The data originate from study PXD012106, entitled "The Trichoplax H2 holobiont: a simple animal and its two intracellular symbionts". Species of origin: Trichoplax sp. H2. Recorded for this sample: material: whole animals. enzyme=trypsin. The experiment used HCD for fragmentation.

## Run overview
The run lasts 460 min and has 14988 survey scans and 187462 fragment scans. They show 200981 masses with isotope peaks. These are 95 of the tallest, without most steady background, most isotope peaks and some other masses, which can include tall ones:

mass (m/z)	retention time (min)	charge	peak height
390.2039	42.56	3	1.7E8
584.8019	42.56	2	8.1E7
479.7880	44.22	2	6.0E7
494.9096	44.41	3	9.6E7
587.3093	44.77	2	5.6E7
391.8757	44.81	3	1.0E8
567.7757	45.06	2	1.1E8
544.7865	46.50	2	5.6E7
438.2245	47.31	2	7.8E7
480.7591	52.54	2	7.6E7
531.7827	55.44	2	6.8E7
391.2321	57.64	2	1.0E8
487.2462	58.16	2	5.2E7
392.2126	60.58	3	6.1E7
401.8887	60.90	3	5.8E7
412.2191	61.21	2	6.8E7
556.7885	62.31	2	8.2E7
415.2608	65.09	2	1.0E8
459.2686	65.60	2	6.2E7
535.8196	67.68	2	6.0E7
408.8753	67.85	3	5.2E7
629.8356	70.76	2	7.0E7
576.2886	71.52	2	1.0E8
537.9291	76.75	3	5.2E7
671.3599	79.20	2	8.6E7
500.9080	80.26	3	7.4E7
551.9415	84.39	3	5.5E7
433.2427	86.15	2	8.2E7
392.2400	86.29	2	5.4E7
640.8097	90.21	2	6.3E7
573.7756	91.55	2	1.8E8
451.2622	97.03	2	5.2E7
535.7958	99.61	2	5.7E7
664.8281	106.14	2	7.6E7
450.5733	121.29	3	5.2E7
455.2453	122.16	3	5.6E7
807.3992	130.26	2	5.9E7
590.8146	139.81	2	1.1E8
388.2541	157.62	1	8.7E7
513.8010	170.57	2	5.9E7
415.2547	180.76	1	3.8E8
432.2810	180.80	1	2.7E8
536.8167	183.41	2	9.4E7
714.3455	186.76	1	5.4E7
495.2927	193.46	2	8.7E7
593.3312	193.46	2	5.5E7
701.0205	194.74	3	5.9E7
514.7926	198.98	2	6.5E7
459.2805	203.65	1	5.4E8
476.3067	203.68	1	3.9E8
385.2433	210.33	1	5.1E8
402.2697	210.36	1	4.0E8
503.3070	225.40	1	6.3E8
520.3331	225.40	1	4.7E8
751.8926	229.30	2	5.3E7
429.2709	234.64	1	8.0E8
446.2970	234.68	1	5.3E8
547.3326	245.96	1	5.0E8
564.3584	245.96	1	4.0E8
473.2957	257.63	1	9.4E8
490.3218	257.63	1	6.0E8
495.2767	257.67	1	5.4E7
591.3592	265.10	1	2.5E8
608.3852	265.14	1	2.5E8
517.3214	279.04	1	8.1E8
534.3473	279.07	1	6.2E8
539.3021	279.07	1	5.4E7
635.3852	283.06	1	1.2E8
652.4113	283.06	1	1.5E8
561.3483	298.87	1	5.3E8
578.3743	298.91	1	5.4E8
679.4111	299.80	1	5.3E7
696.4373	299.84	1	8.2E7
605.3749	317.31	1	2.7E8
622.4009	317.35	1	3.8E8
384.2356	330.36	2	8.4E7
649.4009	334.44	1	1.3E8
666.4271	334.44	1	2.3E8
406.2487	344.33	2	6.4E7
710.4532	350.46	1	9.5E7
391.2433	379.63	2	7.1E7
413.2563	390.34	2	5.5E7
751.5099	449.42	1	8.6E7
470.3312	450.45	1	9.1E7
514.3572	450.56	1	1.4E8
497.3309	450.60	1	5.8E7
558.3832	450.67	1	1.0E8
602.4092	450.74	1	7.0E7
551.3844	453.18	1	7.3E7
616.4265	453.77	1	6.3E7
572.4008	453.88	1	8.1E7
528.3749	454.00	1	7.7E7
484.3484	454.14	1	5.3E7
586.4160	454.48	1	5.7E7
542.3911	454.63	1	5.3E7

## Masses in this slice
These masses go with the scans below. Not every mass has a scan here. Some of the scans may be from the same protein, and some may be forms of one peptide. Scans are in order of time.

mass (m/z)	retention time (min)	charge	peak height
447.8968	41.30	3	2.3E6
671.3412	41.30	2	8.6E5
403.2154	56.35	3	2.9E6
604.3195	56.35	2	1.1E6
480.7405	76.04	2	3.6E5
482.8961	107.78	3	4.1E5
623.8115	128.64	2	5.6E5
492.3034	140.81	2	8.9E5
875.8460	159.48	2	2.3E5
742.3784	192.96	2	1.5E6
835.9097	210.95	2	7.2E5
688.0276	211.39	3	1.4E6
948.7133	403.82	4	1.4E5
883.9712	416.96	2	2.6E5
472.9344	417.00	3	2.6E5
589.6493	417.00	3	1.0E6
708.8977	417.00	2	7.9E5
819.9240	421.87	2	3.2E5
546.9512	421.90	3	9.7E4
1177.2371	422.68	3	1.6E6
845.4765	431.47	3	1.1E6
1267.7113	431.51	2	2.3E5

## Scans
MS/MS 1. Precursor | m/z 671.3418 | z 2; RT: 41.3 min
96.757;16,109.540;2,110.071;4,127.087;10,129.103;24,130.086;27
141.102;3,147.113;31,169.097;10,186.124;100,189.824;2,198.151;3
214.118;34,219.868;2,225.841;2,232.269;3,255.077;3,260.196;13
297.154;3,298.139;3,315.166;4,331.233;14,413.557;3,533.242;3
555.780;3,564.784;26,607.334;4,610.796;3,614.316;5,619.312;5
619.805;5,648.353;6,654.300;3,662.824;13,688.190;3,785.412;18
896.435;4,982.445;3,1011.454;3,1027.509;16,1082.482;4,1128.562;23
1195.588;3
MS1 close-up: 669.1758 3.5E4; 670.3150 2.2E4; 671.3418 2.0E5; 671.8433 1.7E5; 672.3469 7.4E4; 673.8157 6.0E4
Peak annotations: {"y1 +K": 147.113, "y2 +L": 260.196, "y3 +A": 331.233, "y6 +STE": 648.353, "y7 +H": 785.412, "y9 +NQ": 1027.509, "y10 +T": 1128.562, "y10++": 564.784, "y11++ +V": 614.316, "b2 +NV": 214.118, "b3 +T": 315.166, "b9": 1011.454, "b10 +A": 1082.482, "y1-H2O": 129.103, "y1-NH3": 130.086, "y10-H2O++": 555.780, "b3-H2O": 297.154, "b3-NH3": 298.139, "a2": 186.124, "parent-NH3++": 662.824, "imm(H)": 110.071}
Putative peptide: NVTNQHSTEALK - 0.99
From: Importin N-terminal domain-containing protein (TRIADDRAFT_54185, B3RRC4, Trichoplax adhaerens)

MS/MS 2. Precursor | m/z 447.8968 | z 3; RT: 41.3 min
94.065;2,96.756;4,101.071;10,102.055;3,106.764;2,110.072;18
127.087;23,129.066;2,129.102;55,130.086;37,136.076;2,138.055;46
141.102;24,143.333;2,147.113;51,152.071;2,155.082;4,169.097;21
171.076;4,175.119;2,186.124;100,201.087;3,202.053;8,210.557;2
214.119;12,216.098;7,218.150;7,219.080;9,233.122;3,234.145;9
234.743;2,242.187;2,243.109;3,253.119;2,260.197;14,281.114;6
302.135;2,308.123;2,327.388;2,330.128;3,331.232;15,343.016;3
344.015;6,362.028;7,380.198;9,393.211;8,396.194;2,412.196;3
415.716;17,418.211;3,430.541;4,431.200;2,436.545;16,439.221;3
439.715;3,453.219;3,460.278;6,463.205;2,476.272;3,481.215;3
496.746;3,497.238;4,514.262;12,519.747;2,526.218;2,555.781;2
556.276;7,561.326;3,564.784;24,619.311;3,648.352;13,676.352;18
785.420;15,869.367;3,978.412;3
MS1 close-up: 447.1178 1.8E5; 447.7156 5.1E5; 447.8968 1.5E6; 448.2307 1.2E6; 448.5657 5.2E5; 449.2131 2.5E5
The same neutral mass as scan 1, in a different charge state and at about the same time. Shared peaks include scan 1's b2, y1, y2, y3, y6, y7 and y10++.
Peak annotations: {"y1 +K": 147.113, "y2 +L": 260.197, "y3 +A": 331.232, "y4 +E": 460.278, "y5 +T": 561.326, "y6 +S": 648.352, "y7 +H": 785.420, "y7++": 393.211, "y9++ +NQ": 514.262, "y10++ +T": 564.784, "b2 +NV": 214.119, "y1-H2O": 129.102, "y1-NH3": 130.086, "y2-H2O": 242.187, "y10-H2O++": 555.781, "y10-NH3++": 556.276, "a2": 186.124, "EA internal": 201.087, "TN internal": 216.098, "NQ internal": 243.109, "TEA internal": 302.135, "TNQH internal": 481.215, "imm(Q)": 101.071, "imm(E)": 102.055, "imm(H)": 110.072}
Putative peptide: NVTNQHSTEALK - 0.99
From: Importin N-terminal domain-containing protein (TRIADDRAFT_54185, B3RRC4, Trichoplax adhaerens)

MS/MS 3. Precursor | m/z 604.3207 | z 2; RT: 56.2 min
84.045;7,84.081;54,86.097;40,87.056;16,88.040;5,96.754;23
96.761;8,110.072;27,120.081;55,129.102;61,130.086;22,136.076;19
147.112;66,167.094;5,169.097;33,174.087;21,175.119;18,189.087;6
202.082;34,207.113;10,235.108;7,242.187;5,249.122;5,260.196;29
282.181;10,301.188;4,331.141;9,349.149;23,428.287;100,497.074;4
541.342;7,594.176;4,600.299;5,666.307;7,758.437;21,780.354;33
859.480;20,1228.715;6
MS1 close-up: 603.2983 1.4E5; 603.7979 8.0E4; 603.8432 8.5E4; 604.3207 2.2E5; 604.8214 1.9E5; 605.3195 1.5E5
Peak annotations: {"y1 +K": 147.112, "y2 +I": 260.196, "y4 +PA": 428.287, "y7 +SKD": 758.437, "y8 +T": 859.480, "b2 +NS": 202.082, "b3 +F": 349.149, "b7": 780.354, "y1-H2O": 129.102, "y1-NH3": 130.086, "y2-H2O": 242.187, "b3-H2O": 331.141, "a1": 87.056, "a2": 174.087, "PA internal": 169.097, "TS internal": 189.087, "SF-CO internal": 207.113, "SF internal": 235.108, "FT internal": 249.122, "PAI internal": 282.181, "imm(K-NH3)": 84.081, "imm(L/I)": 86.097, "imm(D)": 88.040, "imm(F)": 120.081}
Putative peptide: NSFTSKDPAIK - 0.99
From: Importin N-terminal domain-containing protein (TRIADDRAFT_54185, B3RRC4, Trichoplax adhaerens)

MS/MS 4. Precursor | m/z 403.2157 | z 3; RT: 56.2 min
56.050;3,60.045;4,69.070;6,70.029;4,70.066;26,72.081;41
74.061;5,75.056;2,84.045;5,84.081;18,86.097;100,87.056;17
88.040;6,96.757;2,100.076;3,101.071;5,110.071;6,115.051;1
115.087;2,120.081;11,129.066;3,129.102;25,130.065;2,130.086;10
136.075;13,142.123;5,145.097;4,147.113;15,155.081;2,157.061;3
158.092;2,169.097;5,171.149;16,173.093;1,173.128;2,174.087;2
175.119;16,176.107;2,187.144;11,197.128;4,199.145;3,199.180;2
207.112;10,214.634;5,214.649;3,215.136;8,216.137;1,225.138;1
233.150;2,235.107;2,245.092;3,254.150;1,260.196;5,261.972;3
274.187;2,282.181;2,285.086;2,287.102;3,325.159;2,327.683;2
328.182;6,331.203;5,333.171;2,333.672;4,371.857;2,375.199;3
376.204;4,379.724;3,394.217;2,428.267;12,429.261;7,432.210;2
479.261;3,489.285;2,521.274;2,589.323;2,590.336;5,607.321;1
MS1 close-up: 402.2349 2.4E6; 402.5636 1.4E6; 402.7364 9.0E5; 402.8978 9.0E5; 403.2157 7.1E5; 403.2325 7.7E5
Peak annotations: {"y1 +K": 147.113, "y1++": 74.061, "y2 +I": 260.196, "y4++ +PA": 214.649, "y7++ +SKD": 379.724, "b6++": 333.171, "y1-H2O": 129.102, "y1-NH3": 130.086, "a1": 87.056, "a2": 174.087, "PAI internal": 282.181, "TSKD internal": 432.210, "imm(S)": 60.045, "imm(P)": 70.066, "imm(K-NH3)": 84.081, "imm(L/I)": 86.097, "imm(D)": 88.040, "imm(F)": 120.081}
Putative peptide: NSFTSKDPAIK - 0.95
From: Importin N-terminal domain-containing protein (TRIADDRAFT_54185, B3RRC4, Trichoplax adhaerens)

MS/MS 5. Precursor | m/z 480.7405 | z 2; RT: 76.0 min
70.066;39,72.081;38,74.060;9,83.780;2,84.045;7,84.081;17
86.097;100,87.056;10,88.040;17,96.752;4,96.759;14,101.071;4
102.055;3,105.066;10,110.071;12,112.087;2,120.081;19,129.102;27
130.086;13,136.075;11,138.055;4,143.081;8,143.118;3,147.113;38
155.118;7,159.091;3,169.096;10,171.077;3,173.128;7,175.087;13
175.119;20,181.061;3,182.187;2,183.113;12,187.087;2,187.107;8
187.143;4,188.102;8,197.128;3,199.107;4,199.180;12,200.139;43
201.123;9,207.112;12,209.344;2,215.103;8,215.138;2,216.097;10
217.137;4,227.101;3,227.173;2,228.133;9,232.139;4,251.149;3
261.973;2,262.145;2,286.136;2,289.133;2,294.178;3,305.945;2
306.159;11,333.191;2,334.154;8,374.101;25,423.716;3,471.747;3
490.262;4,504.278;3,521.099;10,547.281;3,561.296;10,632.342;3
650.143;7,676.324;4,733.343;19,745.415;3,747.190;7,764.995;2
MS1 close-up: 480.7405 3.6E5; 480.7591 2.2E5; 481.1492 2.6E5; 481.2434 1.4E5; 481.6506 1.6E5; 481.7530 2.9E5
Peak annotations: {"y1 +R": 175.119, "y4 +SLD": 490.262, "y5 +A": 561.296, "y6 +D": 676.324, "y7 +G": 733.343, "y8++ +L": 423.716, "b2 +NL": 228.133, "a1": 87.056, "a2": 200.139, "imm(L/I)": 86.097, "imm(D)": 88.040, "imm(R-NH3)": 112.087}
Putative peptide: NLGDASLDR - 0.99
From: Importin N-terminal domain-containing protein (TRIADDRAFT_54185, B3RRC4, Trichoplax adhaerens)

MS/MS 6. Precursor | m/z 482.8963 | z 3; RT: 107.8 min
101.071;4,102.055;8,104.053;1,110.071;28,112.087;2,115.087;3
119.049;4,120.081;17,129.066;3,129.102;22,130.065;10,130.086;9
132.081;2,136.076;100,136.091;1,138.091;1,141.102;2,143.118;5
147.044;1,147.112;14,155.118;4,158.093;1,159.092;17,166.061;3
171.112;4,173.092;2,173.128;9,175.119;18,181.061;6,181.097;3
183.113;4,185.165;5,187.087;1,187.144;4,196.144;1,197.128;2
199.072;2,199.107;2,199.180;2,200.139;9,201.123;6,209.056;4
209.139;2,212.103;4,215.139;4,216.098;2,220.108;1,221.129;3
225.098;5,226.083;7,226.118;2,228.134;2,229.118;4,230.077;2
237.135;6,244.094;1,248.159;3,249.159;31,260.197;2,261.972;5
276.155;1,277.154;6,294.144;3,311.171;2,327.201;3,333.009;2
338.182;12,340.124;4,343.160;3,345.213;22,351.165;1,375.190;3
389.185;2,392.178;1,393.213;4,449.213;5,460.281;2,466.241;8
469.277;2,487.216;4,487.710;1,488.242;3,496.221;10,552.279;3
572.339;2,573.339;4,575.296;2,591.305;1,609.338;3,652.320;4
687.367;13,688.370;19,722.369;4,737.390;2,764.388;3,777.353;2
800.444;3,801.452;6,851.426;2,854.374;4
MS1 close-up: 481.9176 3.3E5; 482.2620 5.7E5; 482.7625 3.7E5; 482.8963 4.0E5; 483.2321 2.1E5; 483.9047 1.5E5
Peak annotations: {"y1 +R": 175.119, "y2 +Y": 338.182, "y3 +Q": 466.241, "y4 +W": 652.320, "y6 +SD": 854.374, "y7++ +H": 496.221, "b2 +EN": 244.094, "y1-NH3": 158.093, "y3-NH3": 449.213, "y7-H2O++": 487.216, "y7-NH3++": 487.710, "b2-H2O": 226.083, "b5-H2O": 575.296, "b7-H2O": 777.353, "a1": 102.055, "a2": 216.098, "NIV internal": 327.201, "HSD internal": 340.124, "imm(Q)": 101.071, "imm(H)": 110.071, "imm(R-NH3)": 112.087, "imm(Y)": 136.076, "imm(W)": 159.092}
Putative peptide: ENIVHSDWQYR - 0.95
From: Importin N-terminal domain-containing protein (TRIADDRAFT_54185, B3RRC4, Trichoplax adhaerens)
Looks chimeric with: YLDNLPTK, 2+, precursor 482.26. Ions: y1 147.112, y2 248.159, b2 277.154, y3 345.213, b3 392.178, y5 572.339, y6 687.367

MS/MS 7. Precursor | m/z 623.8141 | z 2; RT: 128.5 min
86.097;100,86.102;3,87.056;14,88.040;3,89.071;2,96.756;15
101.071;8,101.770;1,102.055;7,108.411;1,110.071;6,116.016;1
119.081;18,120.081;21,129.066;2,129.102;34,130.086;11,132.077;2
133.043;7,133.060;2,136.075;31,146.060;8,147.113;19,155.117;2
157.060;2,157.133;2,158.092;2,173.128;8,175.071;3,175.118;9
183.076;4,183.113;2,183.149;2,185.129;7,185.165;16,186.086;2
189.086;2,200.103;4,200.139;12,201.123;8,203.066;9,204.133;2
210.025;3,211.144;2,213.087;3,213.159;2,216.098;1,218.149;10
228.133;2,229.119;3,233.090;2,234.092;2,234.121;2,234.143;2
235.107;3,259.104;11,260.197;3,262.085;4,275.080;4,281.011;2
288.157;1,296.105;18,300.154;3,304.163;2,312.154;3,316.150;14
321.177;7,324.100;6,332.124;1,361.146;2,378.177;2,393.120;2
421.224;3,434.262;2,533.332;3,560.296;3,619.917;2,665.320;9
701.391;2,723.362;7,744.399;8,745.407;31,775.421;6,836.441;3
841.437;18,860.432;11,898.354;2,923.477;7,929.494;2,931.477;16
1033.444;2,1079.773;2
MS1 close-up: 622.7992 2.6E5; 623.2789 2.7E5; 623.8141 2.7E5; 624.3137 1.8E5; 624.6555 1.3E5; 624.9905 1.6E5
Peak annotations: {"y1 +K": 147.113, "y2 +S": 234.143, "y3 +S": 321.177, "y4 +I": 434.262, "y5 +V": 533.332, "y7 +PD": 745.407, "y8 +D": 860.432, "y9 +A": 931.477, "b2 +SD": 203.066, "b3 +I": 316.150, "y1-H2O": 129.102, "y1-NH3": 130.086, "a2": 175.071, "a3": 288.157, "DIA internal": 300.154, "PDV internal": 312.154, "imm(L/I)": 86.097, "imm(D)": 88.040}
Putative peptide: SDIADPDVISSK - 0.99
From: Importin N-terminal domain-containing protein (TRIADDRAFT_54185, B3RRC4, Trichoplax adhaerens)

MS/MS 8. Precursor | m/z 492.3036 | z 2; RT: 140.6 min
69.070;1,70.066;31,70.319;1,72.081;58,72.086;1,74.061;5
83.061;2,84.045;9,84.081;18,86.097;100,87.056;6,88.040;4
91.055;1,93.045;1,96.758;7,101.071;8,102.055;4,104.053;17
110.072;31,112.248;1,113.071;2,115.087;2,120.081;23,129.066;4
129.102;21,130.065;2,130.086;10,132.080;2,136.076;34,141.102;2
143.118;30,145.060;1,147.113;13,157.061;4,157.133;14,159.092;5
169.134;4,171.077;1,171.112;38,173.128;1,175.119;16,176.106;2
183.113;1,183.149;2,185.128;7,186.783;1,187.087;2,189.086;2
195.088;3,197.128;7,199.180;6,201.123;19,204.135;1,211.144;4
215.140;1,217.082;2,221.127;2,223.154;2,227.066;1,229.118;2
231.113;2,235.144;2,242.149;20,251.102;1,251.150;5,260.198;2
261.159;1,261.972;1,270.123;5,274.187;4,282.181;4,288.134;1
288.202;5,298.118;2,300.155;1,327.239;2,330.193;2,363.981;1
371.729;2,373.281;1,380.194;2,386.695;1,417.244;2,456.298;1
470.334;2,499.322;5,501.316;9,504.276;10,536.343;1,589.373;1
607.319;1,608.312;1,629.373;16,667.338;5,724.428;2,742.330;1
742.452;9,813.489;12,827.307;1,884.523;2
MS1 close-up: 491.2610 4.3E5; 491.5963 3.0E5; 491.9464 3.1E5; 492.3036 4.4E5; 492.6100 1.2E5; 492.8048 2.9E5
Peak annotations: {"y1 +R": 175.119, "y2 +V": 274.187, "y4 +NL": 501.316, "y5 +Q": 629.373, "y6 +L": 742.452, "y6++": 371.729, "y7 +A": 813.489, "y8 +A": 884.523, "b2 +VA": 171.112, "b3 +A": 242.149, "a2": 143.118, "AL-CO internal": 157.133, "AL internal": 185.128, "imm(V)": 72.081, "imm(Q-NH3)": 84.045, "imm(L/I)": 86.097, "imm(N)": 87.056, "imm(Q)": 101.071}
Putative peptide: VAALQNLVR - 0.99
From: Importin N-terminal domain-containing protein (TRIADDRAFT_54185, B3RRC4, Trichoplax adhaerens)

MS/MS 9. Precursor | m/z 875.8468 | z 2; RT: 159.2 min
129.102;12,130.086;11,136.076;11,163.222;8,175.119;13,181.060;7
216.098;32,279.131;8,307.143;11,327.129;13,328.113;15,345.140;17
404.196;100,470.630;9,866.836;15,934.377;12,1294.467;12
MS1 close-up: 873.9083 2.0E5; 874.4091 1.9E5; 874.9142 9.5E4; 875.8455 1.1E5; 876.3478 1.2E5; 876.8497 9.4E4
Peak annotations: {"y2 +C(cam)K": 307.143, "y3 +P": 404.196, "y7": 934.377, "b2 +QS": 216.098, "b3 +E": 345.140, "y1-H2O": 129.102, "y1-NH3": 130.086, "b3-H2O": 327.129, "b3-NH3": 328.113, "parent-H2O++": 866.836}
Putative peptide: QSELDDEDDWNPC(cam)K - 0.90
From: Importin N-terminal domain-containing protein (TRIADDRAFT_54185, B3RRC4, Trichoplax adhaerens)

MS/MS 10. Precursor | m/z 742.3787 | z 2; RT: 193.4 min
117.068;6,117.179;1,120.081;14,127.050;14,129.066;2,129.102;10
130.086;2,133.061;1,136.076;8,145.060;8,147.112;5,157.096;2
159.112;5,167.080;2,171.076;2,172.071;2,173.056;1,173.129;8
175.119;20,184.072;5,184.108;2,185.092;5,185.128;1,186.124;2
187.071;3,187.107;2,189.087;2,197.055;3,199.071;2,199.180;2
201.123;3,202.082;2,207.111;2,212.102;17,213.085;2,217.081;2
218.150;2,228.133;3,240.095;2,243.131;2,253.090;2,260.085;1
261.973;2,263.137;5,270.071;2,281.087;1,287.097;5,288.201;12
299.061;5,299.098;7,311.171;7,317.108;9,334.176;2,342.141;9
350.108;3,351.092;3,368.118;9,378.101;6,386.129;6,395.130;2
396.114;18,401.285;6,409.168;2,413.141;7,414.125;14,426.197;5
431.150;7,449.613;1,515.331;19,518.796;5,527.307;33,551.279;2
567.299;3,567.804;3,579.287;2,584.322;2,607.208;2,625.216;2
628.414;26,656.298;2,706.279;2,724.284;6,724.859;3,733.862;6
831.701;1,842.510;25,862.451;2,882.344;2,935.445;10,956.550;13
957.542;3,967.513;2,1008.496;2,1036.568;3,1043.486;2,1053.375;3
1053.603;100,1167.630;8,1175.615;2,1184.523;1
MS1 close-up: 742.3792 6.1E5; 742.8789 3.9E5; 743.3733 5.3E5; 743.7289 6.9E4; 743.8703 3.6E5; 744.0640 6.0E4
Peak annotations: {"y1 +R": 175.119, "y2 +L": 288.201, "y3 +I": 401.285, "y4 +N": 515.331, "y5 +I": 628.414, "y7 +VD": 842.510, "y8 +N": 956.550, "y9 +P": 1053.603, "y9++": 527.307, "y10++ +N": 584.322, "b2 +GS": 145.060, "b3 +G": 202.082, "b4 +D": 317.108, "b5 +N": 431.150, "y9-NH3": 1036.568, "y9-NH3++": 518.796, "b2-H2O": 127.050, "b3-H2O": 184.072, "b4-H2O": 299.098, "b5-H2O": 413.141, "b5-NH3": 414.125, "b7-NH3": 625.216, "b8-NH3": 724.284, "a2": 117.068, "parent-NH3++": 733.862, "GD internal": 173.056, "NP-CO internal": 184.108, "NP internal": 212.102, "IN internal": 228.133, "SGD internal": 260.085, "GDN internal": 287.097, "PNV internal": 311.171, "PNVD internal": 426.197}
Putative peptide: GSGDNPNVDINILR - 0.99
From: Importin N-terminal domain-containing protein (TRIADDRAFT_54185, B3RRC4, Trichoplax adhaerens)

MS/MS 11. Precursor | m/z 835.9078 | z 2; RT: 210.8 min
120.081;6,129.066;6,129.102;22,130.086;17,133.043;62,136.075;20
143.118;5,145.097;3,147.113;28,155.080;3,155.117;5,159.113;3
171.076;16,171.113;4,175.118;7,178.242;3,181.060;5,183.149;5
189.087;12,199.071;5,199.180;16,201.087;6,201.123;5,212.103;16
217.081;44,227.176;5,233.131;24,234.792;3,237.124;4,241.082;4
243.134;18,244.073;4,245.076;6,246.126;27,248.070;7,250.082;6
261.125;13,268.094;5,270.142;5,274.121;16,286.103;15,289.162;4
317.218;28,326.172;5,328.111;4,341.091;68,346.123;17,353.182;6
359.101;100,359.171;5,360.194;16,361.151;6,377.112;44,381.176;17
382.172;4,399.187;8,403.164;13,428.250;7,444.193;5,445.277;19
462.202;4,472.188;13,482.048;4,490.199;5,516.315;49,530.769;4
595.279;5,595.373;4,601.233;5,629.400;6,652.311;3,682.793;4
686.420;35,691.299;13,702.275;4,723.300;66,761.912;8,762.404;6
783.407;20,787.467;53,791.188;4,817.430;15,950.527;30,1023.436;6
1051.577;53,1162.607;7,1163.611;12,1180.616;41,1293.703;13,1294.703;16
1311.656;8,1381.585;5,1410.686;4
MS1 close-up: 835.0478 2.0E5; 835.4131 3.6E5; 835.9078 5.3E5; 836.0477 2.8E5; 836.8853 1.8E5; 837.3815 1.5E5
Peak annotations: {"y1 +K": 147.113, "y3 +GL": 317.218, "y4 +Q": 445.277, "y5 +A": 516.315, "y6 +I": 629.400, "y7 +G": 686.420, "y8 +T": 787.467, "y9 +Y": 950.527, "y10 +T": 1051.577, "y11 +E": 1180.616, "y12 +L": 1293.703, "b2 +ES": 217.081, "b3 +C(cam)": 377.112, "b4 +L": 490.199, "y1-H2O": 129.102, "y1-NH3": 130.086, "y4-NH3": 428.250, "y11-H2O": 1162.607, "b2-H2O": 199.071, "b3-H2O": 359.101, "b4-H2O": 472.188, "b5-H2O": 601.233, "b6-H2O": 702.275, "a2": 189.087, "a4": 462.202, "GI-CO internal": 143.118, "GI internal": 171.113, "LE internal": 243.134, "C(cam)L-CO internal": 246.126, "SC(cam) internal": 248.070, "C(cam)L internal": 274.121, "SC(cam)L internal": 361.151, "C(cam)LE internal": 403.164, "imm(C(cam))": 133.043, "imm(Y)": 136.075, "y11-H2O iso1": 1163.611, "y12 iso1": 1294.703}
Putative peptide: ESC(cam)LETYTGIAQGLK selected as M+1 - 0.99
From: Importin N-terminal domain-containing protein (TRIADDRAFT_54185, B3RRC4, Trichoplax adhaerens)

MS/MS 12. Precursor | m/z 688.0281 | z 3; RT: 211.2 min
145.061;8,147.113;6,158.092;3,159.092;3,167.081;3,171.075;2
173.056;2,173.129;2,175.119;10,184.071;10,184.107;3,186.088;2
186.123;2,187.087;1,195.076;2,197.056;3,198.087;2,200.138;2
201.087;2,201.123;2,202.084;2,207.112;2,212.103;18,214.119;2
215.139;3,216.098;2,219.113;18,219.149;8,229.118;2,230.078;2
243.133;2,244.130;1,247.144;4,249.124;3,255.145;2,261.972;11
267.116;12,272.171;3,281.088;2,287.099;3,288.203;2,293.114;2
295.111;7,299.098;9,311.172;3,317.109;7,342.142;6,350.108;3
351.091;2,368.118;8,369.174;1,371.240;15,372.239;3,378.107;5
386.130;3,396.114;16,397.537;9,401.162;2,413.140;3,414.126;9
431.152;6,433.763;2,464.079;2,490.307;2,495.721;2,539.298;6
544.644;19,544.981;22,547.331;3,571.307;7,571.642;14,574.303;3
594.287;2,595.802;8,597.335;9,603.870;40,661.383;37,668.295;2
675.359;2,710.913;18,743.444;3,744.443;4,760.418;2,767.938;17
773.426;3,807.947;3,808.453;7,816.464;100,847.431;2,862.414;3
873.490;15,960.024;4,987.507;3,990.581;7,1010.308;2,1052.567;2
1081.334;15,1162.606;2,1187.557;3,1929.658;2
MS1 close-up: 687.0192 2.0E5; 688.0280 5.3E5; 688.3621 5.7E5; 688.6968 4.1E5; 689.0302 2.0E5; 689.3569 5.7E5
Relative to scan 10, this peptide measures about 578.32 Da heavier. Recurring here: that scan's b2, b3, b4, b5 and y1. Moved by the same mass, divided by the ion's charge: that scan's y9++ to 816.464 (y14++ here), y10++ to 873.490 (y15++ here).
Peak annotations: {"y1 +R": 175.119, "y2 +P": 272.171, "y3 +V": 371.240, "y3++": 186.123, "y5 +PE": 597.335, "y7++ +LR": 433.763, "y8++ +I": 490.307, "y9++ +N": 547.331, "y10++ +I": 603.870, "y11++ +D": 661.383, "y12++ +V": 710.913, "y13++ +N": 767.938, "y14++ +P": 816.464, "y15++ +N": 873.490, "b2 +GS": 145.061, "b3 +G": 202.084, "b4 +D": 317.109, "b5 +N": 431.152, "y1-NH3": 158.092, "y2-NH3": 255.145, "y14-NH3++": 807.947, "b3-H2O": 184.071, "b4-H2O": 299.098, "b5-H2O": 413.140, "b5-NH3": 414.126, "GD internal": 173.056, "NP-CO internal": 184.107, "DI-CO internal": 201.123, "NP internal": 212.103, "NV internal": 214.119, "DI internal": 229.118, "DN internal": 230.078, "GDN internal": 287.099, "PNV internal": 311.172}
Putative peptide: GSGDNPNVDINILRPEVPR - 0.99
From: Importin N-terminal domain-containing protein (TRIADDRAFT_54185, B3RRC4, Trichoplax adhaerens)

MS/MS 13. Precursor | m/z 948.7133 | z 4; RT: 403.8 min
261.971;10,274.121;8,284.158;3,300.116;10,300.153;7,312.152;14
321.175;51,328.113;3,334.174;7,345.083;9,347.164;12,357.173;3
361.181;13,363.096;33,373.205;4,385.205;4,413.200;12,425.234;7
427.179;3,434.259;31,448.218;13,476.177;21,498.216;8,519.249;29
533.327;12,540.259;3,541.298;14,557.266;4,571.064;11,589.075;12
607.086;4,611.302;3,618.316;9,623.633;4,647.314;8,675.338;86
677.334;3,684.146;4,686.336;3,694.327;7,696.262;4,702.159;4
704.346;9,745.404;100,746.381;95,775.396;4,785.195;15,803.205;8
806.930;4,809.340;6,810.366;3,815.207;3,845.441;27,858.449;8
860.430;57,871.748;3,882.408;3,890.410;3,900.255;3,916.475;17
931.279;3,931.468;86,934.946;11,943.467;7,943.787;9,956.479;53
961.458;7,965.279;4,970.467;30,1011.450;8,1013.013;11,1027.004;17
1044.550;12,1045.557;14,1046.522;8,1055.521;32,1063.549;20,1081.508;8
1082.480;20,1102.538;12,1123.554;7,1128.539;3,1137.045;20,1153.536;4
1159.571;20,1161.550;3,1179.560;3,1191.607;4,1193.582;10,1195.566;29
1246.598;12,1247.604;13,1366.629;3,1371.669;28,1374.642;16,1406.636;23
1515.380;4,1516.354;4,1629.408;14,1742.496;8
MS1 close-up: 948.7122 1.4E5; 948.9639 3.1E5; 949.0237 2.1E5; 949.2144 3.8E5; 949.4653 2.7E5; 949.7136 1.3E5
Relative to scan 7, the neutral mass is about 2545.21 Da heavier. Shared peaks include scan 7's y3, y4, y5, y7, y8 and y9.
Peak annotations: {"y3 +SSK": 321.175, "y4 +I": 434.259, "y5 +V": 533.327, "y7 +PD": 745.404, "y7++": 373.205, "y8 +D": 860.430, "y9 +A": 931.468, "y10 +I": 1044.550, "y11 +D": 1159.571, "y12 +S": 1246.598, "y13 +C(cam)": 1406.636, "b5": 557.266, "b6 +H": 694.327, "b8 +ST": 882.408, "b9 +E": 1011.450, "b10 +A": 1082.480, "b11 +L": 1195.566, "b17++": 934.946, "b17+++": 623.633, "b18++ +A": 970.467, "b18+++": 647.314, "b19++ +I": 1027.004, "b20++ +G": 1055.521, "b21++ +Y": 1137.045, "b22++ +I": 1193.582, "b25++ +C(cam)SD": 1374.642, "y22-H2O++": 1161.550, "b18-H2O++": 961.458, "b20-H2O++": 1046.522, "b21-NH3++": 1128.539, "IC(cam) internal": 274.121, "DIA internal": 300.153, "PDV internal": 312.152, "DPD internal": 328.113, "IGY internal": 334.174, "C(cam)SD-H2O internal": 345.083, "C(cam)SD internal": 363.096, "PDVI internal": 425.234, "DPDV internal": 427.179, "IC(cam)SD internal": 476.177, "y10 iso1": 1045.557, "y12 iso1": 1247.604}
Putative peptide: NVTNQHSTEALKESSLEAIGYIC(cam)SDIADPDVISSK - 0.99
From: Importin N-terminal domain-containing protein (TRIADDRAFT_54185, B3RRC4, Trichoplax adhaerens)

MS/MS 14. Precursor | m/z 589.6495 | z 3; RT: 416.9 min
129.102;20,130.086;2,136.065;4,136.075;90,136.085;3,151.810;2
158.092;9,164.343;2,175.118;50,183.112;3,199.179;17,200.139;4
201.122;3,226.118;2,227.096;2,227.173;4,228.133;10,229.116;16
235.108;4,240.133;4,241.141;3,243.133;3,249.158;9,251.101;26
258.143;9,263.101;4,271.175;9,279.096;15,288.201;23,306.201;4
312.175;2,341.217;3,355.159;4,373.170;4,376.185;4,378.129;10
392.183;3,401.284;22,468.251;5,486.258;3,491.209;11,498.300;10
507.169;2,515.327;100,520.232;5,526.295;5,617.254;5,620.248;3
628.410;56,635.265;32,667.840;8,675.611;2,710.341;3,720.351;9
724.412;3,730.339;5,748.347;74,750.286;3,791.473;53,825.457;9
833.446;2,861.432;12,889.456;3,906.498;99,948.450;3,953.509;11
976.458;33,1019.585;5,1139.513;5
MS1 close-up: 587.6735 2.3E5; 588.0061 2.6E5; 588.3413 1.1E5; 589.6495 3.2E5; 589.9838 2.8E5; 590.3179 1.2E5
Peak annotations: {"y1 +R": 175.118, "y2 +L": 288.201, "y3 +L": 401.284, "y4 +N": 515.327, "y5 +L": 628.410, "y6 +Y": 791.473, "y7 +D": 906.498, "y8 +I": 1019.585, "b2 +KE": 258.143, "b3 +D": 373.170, "b4 +F": 520.232, "b5 +D": 635.265, "b6 +L": 748.347, "b7 +I": 861.432, "b8 +D": 976.458, "b9 +Y": 1139.513, "y1-NH3": 158.092, "y2-NH3": 271.175, "y4-NH3": 498.300, "b2-H2O": 240.133, "b3-H2O": 355.159, "b5-H2O": 617.254, "b6-H2O": 730.339, "a6": 720.351, "LI-CO internal": 199.179, "LN-CO internal": 200.139, "DL-CO internal": 201.122, "LI internal": 227.173, "LN internal": 228.133, "DL internal": 229.116, "DF-CO internal": 235.108, "DY-CO internal": 251.101, "DF internal": 263.101, "DY internal": 279.096, "LNL internal": 341.217, "FDL internal": 376.185, "DFD internal": 378.129, "DFDL internal": 491.209, "EDFD internal": 507.169, "imm(Y)": 136.075}
Putative peptide: KEDFDLIDYLNLLR - 0.99
From: Importin N-terminal domain-containing protein (TRIADDRAFT_54185, B3RRC4, Trichoplax adhaerens)

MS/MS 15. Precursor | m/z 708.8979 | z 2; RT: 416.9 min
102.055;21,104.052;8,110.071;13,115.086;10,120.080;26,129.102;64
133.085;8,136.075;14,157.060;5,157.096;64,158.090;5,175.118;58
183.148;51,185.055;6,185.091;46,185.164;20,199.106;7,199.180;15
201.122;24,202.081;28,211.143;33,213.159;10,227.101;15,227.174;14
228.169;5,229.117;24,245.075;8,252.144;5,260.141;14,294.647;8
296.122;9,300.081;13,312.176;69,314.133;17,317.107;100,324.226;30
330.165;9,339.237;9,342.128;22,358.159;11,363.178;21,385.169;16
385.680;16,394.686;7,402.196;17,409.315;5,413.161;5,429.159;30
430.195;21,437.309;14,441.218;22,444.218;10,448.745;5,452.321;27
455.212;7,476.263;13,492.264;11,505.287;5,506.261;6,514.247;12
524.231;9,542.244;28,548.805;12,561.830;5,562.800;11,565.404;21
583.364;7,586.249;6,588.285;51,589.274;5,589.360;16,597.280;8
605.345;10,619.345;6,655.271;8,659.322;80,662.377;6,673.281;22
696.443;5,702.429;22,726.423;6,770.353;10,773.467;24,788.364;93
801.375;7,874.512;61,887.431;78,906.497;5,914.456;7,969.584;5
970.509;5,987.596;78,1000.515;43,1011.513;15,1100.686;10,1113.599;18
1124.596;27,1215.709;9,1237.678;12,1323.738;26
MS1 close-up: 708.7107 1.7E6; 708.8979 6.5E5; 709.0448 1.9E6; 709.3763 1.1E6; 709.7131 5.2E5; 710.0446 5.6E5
Peak annotations: {"y1 +R": 175.118, "y3 +GM": 363.178, "y4 +L": 476.263, "y6 +II": 702.429, "y7 +A": 773.467, "y8 +T": 874.512, "y9 +L": 987.596, "y10 +I": 1100.686, "y11 +D": 1215.709, "b2 +SN": 202.081, "b3 +D": 317.107, "b4 +I": 430.195, "y1-NH3": 158.090, "y9-H2O": 969.584, "b2-NH3": 185.055, "b3-NH3": 300.081, "b4-NH3": 413.161, "a4": 402.196, "imm(M)": 104.052}
Putative peptide: SNDILTAIILGMR - 0.99
From: Importin N-terminal domain-containing protein (TRIADDRAFT_54185, B3RRC4, Trichoplax adhaerens)

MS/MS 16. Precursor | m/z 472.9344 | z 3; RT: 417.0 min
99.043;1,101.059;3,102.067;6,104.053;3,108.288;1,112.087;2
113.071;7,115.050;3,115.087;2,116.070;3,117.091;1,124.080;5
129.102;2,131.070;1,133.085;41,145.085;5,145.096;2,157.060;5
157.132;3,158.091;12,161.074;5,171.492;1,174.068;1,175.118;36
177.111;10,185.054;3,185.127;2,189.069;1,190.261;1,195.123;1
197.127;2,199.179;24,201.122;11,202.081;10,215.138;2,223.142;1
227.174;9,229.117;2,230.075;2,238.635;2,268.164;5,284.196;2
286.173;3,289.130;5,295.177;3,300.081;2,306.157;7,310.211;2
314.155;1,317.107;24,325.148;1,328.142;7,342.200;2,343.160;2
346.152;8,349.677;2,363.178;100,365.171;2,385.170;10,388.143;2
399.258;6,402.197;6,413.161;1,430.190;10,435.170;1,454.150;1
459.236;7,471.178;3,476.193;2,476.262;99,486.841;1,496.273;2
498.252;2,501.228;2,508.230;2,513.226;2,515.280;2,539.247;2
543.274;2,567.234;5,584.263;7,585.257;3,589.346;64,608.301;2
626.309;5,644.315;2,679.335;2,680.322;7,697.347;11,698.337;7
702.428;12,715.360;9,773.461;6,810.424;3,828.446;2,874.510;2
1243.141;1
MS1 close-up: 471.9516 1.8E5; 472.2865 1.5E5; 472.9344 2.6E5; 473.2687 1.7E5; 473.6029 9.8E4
Same neutral mass as scan 15, at another charge and at about the same time. The peaks in common include scan 15's b3, b4, y1, y3, y4, y6, y7 and y8.
Peak annotations: {"y1 +R": 175.118, "y2 +M": 306.157, "y3 +G": 363.178, "y4 +L": 476.262, "y4++": 238.635, "y5 +I": 589.346, "y5++": 295.177, "y6 +I": 702.428, "y7 +A": 773.461, "y8 +T": 874.510, "b2 +SN": 202.081, "b3 +D": 317.107, "b4 +I": 430.190, "b5 +L": 543.274, "b6 +T": 644.315, "b7 +A": 715.360, "b8 +I": 828.446, "y1-NH3": 158.091, "y2-NH3": 289.130, "y3-NH3": 346.152, "y4-NH3": 459.236, "b2-NH3": 185.054, "b3-NH3": 300.081, "b4-NH3": 413.161, "b6-H2O": 626.309, "b7-H2O": 697.347, "b7-NH3": 698.337, "b8-H2O": 810.424, "a4": 402.197, "a5": 515.280, "AI-CO internal": 157.132, "GM-CO internal": 161.074, "AI internal": 185.127, "GM internal": 189.069, "LT-H2O internal": 197.127, "IL-CO internal": 199.179, "DI-CO internal": 201.122, "LT internal": 215.138, "IL internal": 227.174, "DI internal": 229.117, "ND internal": 230.075, "LTA-H2O internal": 268.164, "ILG internal": 284.196, "LTA internal": 286.173, "DIL internal": 342.200, "NDI internal": 343.160, "ILTA internal": 399.258, "imm(M)": 104.053, "imm(R-NH3)": 112.087}
Putative peptide: SNDILTAIILGMR - 0.99
From: Importin N-terminal domain-containing protein (TRIADDRAFT_54185, B3RRC4, Trichoplax adhaerens)

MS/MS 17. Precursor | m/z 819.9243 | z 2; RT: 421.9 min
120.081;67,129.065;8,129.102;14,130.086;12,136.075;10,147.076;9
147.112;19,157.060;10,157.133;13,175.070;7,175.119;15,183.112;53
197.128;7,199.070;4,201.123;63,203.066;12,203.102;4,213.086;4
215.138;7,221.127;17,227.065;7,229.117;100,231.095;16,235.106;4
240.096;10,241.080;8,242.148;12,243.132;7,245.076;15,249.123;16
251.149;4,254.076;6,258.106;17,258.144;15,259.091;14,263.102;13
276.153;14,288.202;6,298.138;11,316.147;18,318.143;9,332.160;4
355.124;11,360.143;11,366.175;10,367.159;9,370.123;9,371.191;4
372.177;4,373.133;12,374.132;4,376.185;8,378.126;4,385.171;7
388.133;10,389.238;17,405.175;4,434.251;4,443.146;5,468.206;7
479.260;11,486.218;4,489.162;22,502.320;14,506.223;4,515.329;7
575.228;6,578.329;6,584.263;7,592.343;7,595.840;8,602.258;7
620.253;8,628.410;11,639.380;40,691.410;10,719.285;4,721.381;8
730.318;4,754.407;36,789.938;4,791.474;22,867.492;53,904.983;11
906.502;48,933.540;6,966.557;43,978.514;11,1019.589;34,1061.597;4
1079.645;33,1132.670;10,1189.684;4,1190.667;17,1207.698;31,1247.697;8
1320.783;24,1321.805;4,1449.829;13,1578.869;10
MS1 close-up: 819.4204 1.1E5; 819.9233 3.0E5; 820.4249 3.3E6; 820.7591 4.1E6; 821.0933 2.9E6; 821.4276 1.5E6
Compared with scan 14, the neutral mass is about 128.09 Da lighter. Shared peaks include scan 14's y1, y2, y4, y5, y6, y7 and y8. Shifted by that mass: that scan's b3 to 245.076 (b2 here), b6 to 620.253 (b5 here).
Peak annotations: {"y1 +R": 175.119, "y2 +L": 288.202, "y4 +NL": 515.329, "y5 +L": 628.410, "y6 +Y": 791.474, "y7 +D": 906.502, "y8 +I": 1019.589, "y9 +L": 1132.670, "y10 +D": 1247.697, "b2 +ED": 245.076, "b5 +FDL": 620.253, "b2-H2O": 227.065, "b3-H2O": 374.132, "b4-H2O": 489.162, "FDL internal": 376.185, "DFD internal": 378.126, "DYLN internal": 506.223, "imm(F)": 120.081, "imm(Y)": 136.075}
Putative peptide: EDFDLIDYLNLLR - 0.99
From: Importin N-terminal domain-containing protein (TRIADDRAFT_54185, B3RRC4, Trichoplax adhaerens)

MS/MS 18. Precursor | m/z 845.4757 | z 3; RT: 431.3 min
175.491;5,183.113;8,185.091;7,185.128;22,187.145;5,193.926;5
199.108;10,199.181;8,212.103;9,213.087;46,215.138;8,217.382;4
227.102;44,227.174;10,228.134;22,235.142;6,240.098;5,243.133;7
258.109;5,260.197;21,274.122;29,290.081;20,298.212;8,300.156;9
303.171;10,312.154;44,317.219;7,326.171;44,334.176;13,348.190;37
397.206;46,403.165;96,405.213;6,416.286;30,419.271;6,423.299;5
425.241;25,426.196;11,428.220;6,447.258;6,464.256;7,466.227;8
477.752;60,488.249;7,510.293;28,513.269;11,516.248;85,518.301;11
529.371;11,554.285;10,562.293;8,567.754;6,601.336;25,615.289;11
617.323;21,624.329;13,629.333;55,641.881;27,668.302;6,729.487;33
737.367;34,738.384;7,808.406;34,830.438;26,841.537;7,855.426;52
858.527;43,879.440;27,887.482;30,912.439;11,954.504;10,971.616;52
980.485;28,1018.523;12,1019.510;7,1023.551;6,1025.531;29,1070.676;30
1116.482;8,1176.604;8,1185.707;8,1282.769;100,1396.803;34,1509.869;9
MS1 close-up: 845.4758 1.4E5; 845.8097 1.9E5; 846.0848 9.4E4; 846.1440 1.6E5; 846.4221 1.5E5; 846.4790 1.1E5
Peak annotations: {"y2 +LK": 260.197, "y4 +GV": 416.286, "y5 +I": 529.371, "y7 +SL": 729.487, "y8 +E": 858.527, "y9 +I": 971.616, "y10 +V": 1070.676, "y11 +D": 1185.707, "y12 +P": 1282.769, "y12++": 641.881, "y13 +N": 1396.803, "b2 +IC(cam)": 274.122, "b3 +E": 403.165, "b4 +L": 516.248, "b5 +L": 629.333, "b7 +PE": 855.426, "b8 +V": 954.504, "b9 +A": 1025.531, "a5": 601.336, "PD-CO internal": 185.091, "AI internal": 185.128, "PE-CO internal": 199.108, "LL-CO internal": 199.181, "NP internal": 212.103, "PD internal": 213.087, "EL-CO internal": 215.138, "PE internal": 227.102, "LL internal": 227.174, "IN internal": 228.134, "EL internal": 243.133, "C(cam)E internal": 290.081, "EVA internal": 300.156, "PDV internal": 312.154, "PEV internal": 326.171, "PEVA internal": 397.206, "PDVI internal": 425.241, "NPDV internal": 426.196, "PEVAI internal": 510.293, "PDVIE internal": 554.285}
Putative peptide: IC(cam)ELLPEVAINPDVIESLIGVLK - 0.99
From: Importin N-terminal domain-containing protein (TRIADDRAFT_54185, B3RRC4, Trichoplax adhaerens)

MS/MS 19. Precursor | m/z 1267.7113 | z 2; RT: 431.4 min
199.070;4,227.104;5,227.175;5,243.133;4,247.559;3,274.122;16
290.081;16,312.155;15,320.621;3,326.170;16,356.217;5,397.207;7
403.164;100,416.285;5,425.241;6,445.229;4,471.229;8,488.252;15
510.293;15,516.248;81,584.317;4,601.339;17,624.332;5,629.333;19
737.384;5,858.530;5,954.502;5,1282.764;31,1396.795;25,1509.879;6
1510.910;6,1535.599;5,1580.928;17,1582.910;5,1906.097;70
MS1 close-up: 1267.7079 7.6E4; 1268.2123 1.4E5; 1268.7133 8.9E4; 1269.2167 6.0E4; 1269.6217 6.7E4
The same neutral mass as scan 18, at another charge and at about the same time. The peaks in common include scan 18's b3, b4, b5, b8, y4, y8, y12 and y13.
Peak annotations: {"y4": 416.285, "y8": 858.530, "y12": 1282.764, "y13 +N": 1396.795, "y14 +I": 1509.879, "y15 +A": 1580.928, "y18 +PEV": 1906.097, "b2 +IC(cam)": 274.122, "b3 +E": 403.164, "b4 +L": 516.248, "b5 +L": 629.333, "b8 +PEV": 954.502, "a4": 488.252, "a5": 601.339, "PE internal": 227.104, "LL internal": 227.175, "EL internal": 243.133, "C(cam)E internal": 290.081, "PDV internal": 312.155, "PEV internal": 326.170, "ELL internal": 356.217, "PEVA internal": 397.207, "PDVI internal": 425.241, "PEVAI internal": 510.293, "PEVAIN internal": 624.332}
Putative peptide: IC(cam)ELLPEVAINPDVIESLIGVLK - 0.90
From: Importin N-terminal domain-containing protein (TRIADDRAFT_54185, B3RRC4, Trichoplax adhaerens)

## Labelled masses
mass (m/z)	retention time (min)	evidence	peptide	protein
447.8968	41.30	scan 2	NVTNQHSTEALK	Importin N-terminal domain-containing protein (B3RRC4)
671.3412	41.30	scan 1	NVTNQHSTEALK	Importin N-terminal domain-containing protein (B3RRC4)
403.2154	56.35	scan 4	NSFTSKDPAIK	Importin N-terminal domain-containing protein (B3RRC4)
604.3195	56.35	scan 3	NSFTSKDPAIK	Importin N-terminal domain-containing protein (B3RRC4)
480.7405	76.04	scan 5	NLGDASLDR	Importin N-terminal domain-containing protein (B3RRC4)
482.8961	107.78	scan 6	ENIVHSDWQYR	Importin N-terminal domain-containing protein (B3RRC4)
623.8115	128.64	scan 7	SDIADPDVISSK	Importin N-terminal domain-containing protein (B3RRC4)
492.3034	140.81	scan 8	VAALQNLVR	Importin N-terminal domain-containing protein (B3RRC4)
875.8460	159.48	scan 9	QSELDDEDDWNPC(cam)K	Importin N-terminal domain-containing protein (B3RRC4)
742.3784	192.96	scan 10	GSGDNPNVDINILR	Importin N-terminal domain-containing protein (B3RRC4)
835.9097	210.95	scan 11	ESC(cam)LETYTGIAQGLK selected as M+1	Importin N-terminal domain-containing protein (B3RRC4)
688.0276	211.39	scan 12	GSGDNPNVDINILRPEVPR	Importin N-terminal domain-containing protein (B3RRC4)
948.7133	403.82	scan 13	NVTNQHSTEALKESSLEAIGYIC(cam)SDIADPDVISSK	Importin N-terminal domain-containing protein (B3RRC4)
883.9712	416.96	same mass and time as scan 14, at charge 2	KEDFDLIDYLNLLR	Importin N-terminal domain-containing protein (B3RRC4)
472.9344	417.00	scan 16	SNDILTAIILGMR	Importin N-terminal domain-containing protein (B3RRC4)
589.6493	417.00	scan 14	KEDFDLIDYLNLLR	Importin N-terminal domain-containing protein (B3RRC4)
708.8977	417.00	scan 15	SNDILTAIILGMR	Importin N-terminal domain-containing protein (B3RRC4)
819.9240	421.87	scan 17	EDFDLIDYLNLLR	Importin N-terminal domain-containing protein (B3RRC4)
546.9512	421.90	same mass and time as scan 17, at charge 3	EDFDLIDYLNLLR	Importin N-terminal domain-containing protein (B3RRC4)
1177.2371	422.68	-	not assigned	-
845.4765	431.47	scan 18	IC(cam)ELLPEVAINPDVIESLIGVLK	Importin N-terminal domain-containing protein (B3RRC4)
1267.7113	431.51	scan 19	IC(cam)ELLPEVAINPDVIESLIGVLK	Importin N-terminal domain-containing protein (B3RRC4)

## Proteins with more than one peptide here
- Scans 1, 2, 3, 4, 5, 6, 7, 8, 9, 10, 11, 12, 13, 14, 15, 16, 17, 18 and 19: 15 peptides of Importin N-terminal domain-containing protein (TRIADDRAFT_54185, B3RRC4, Trichoplax adhaerens). These scans cover residues 56-66, 129-176, 229-237, 327-340, 367-377, 430-452, 693-701 and 743-790 of its 866 residues.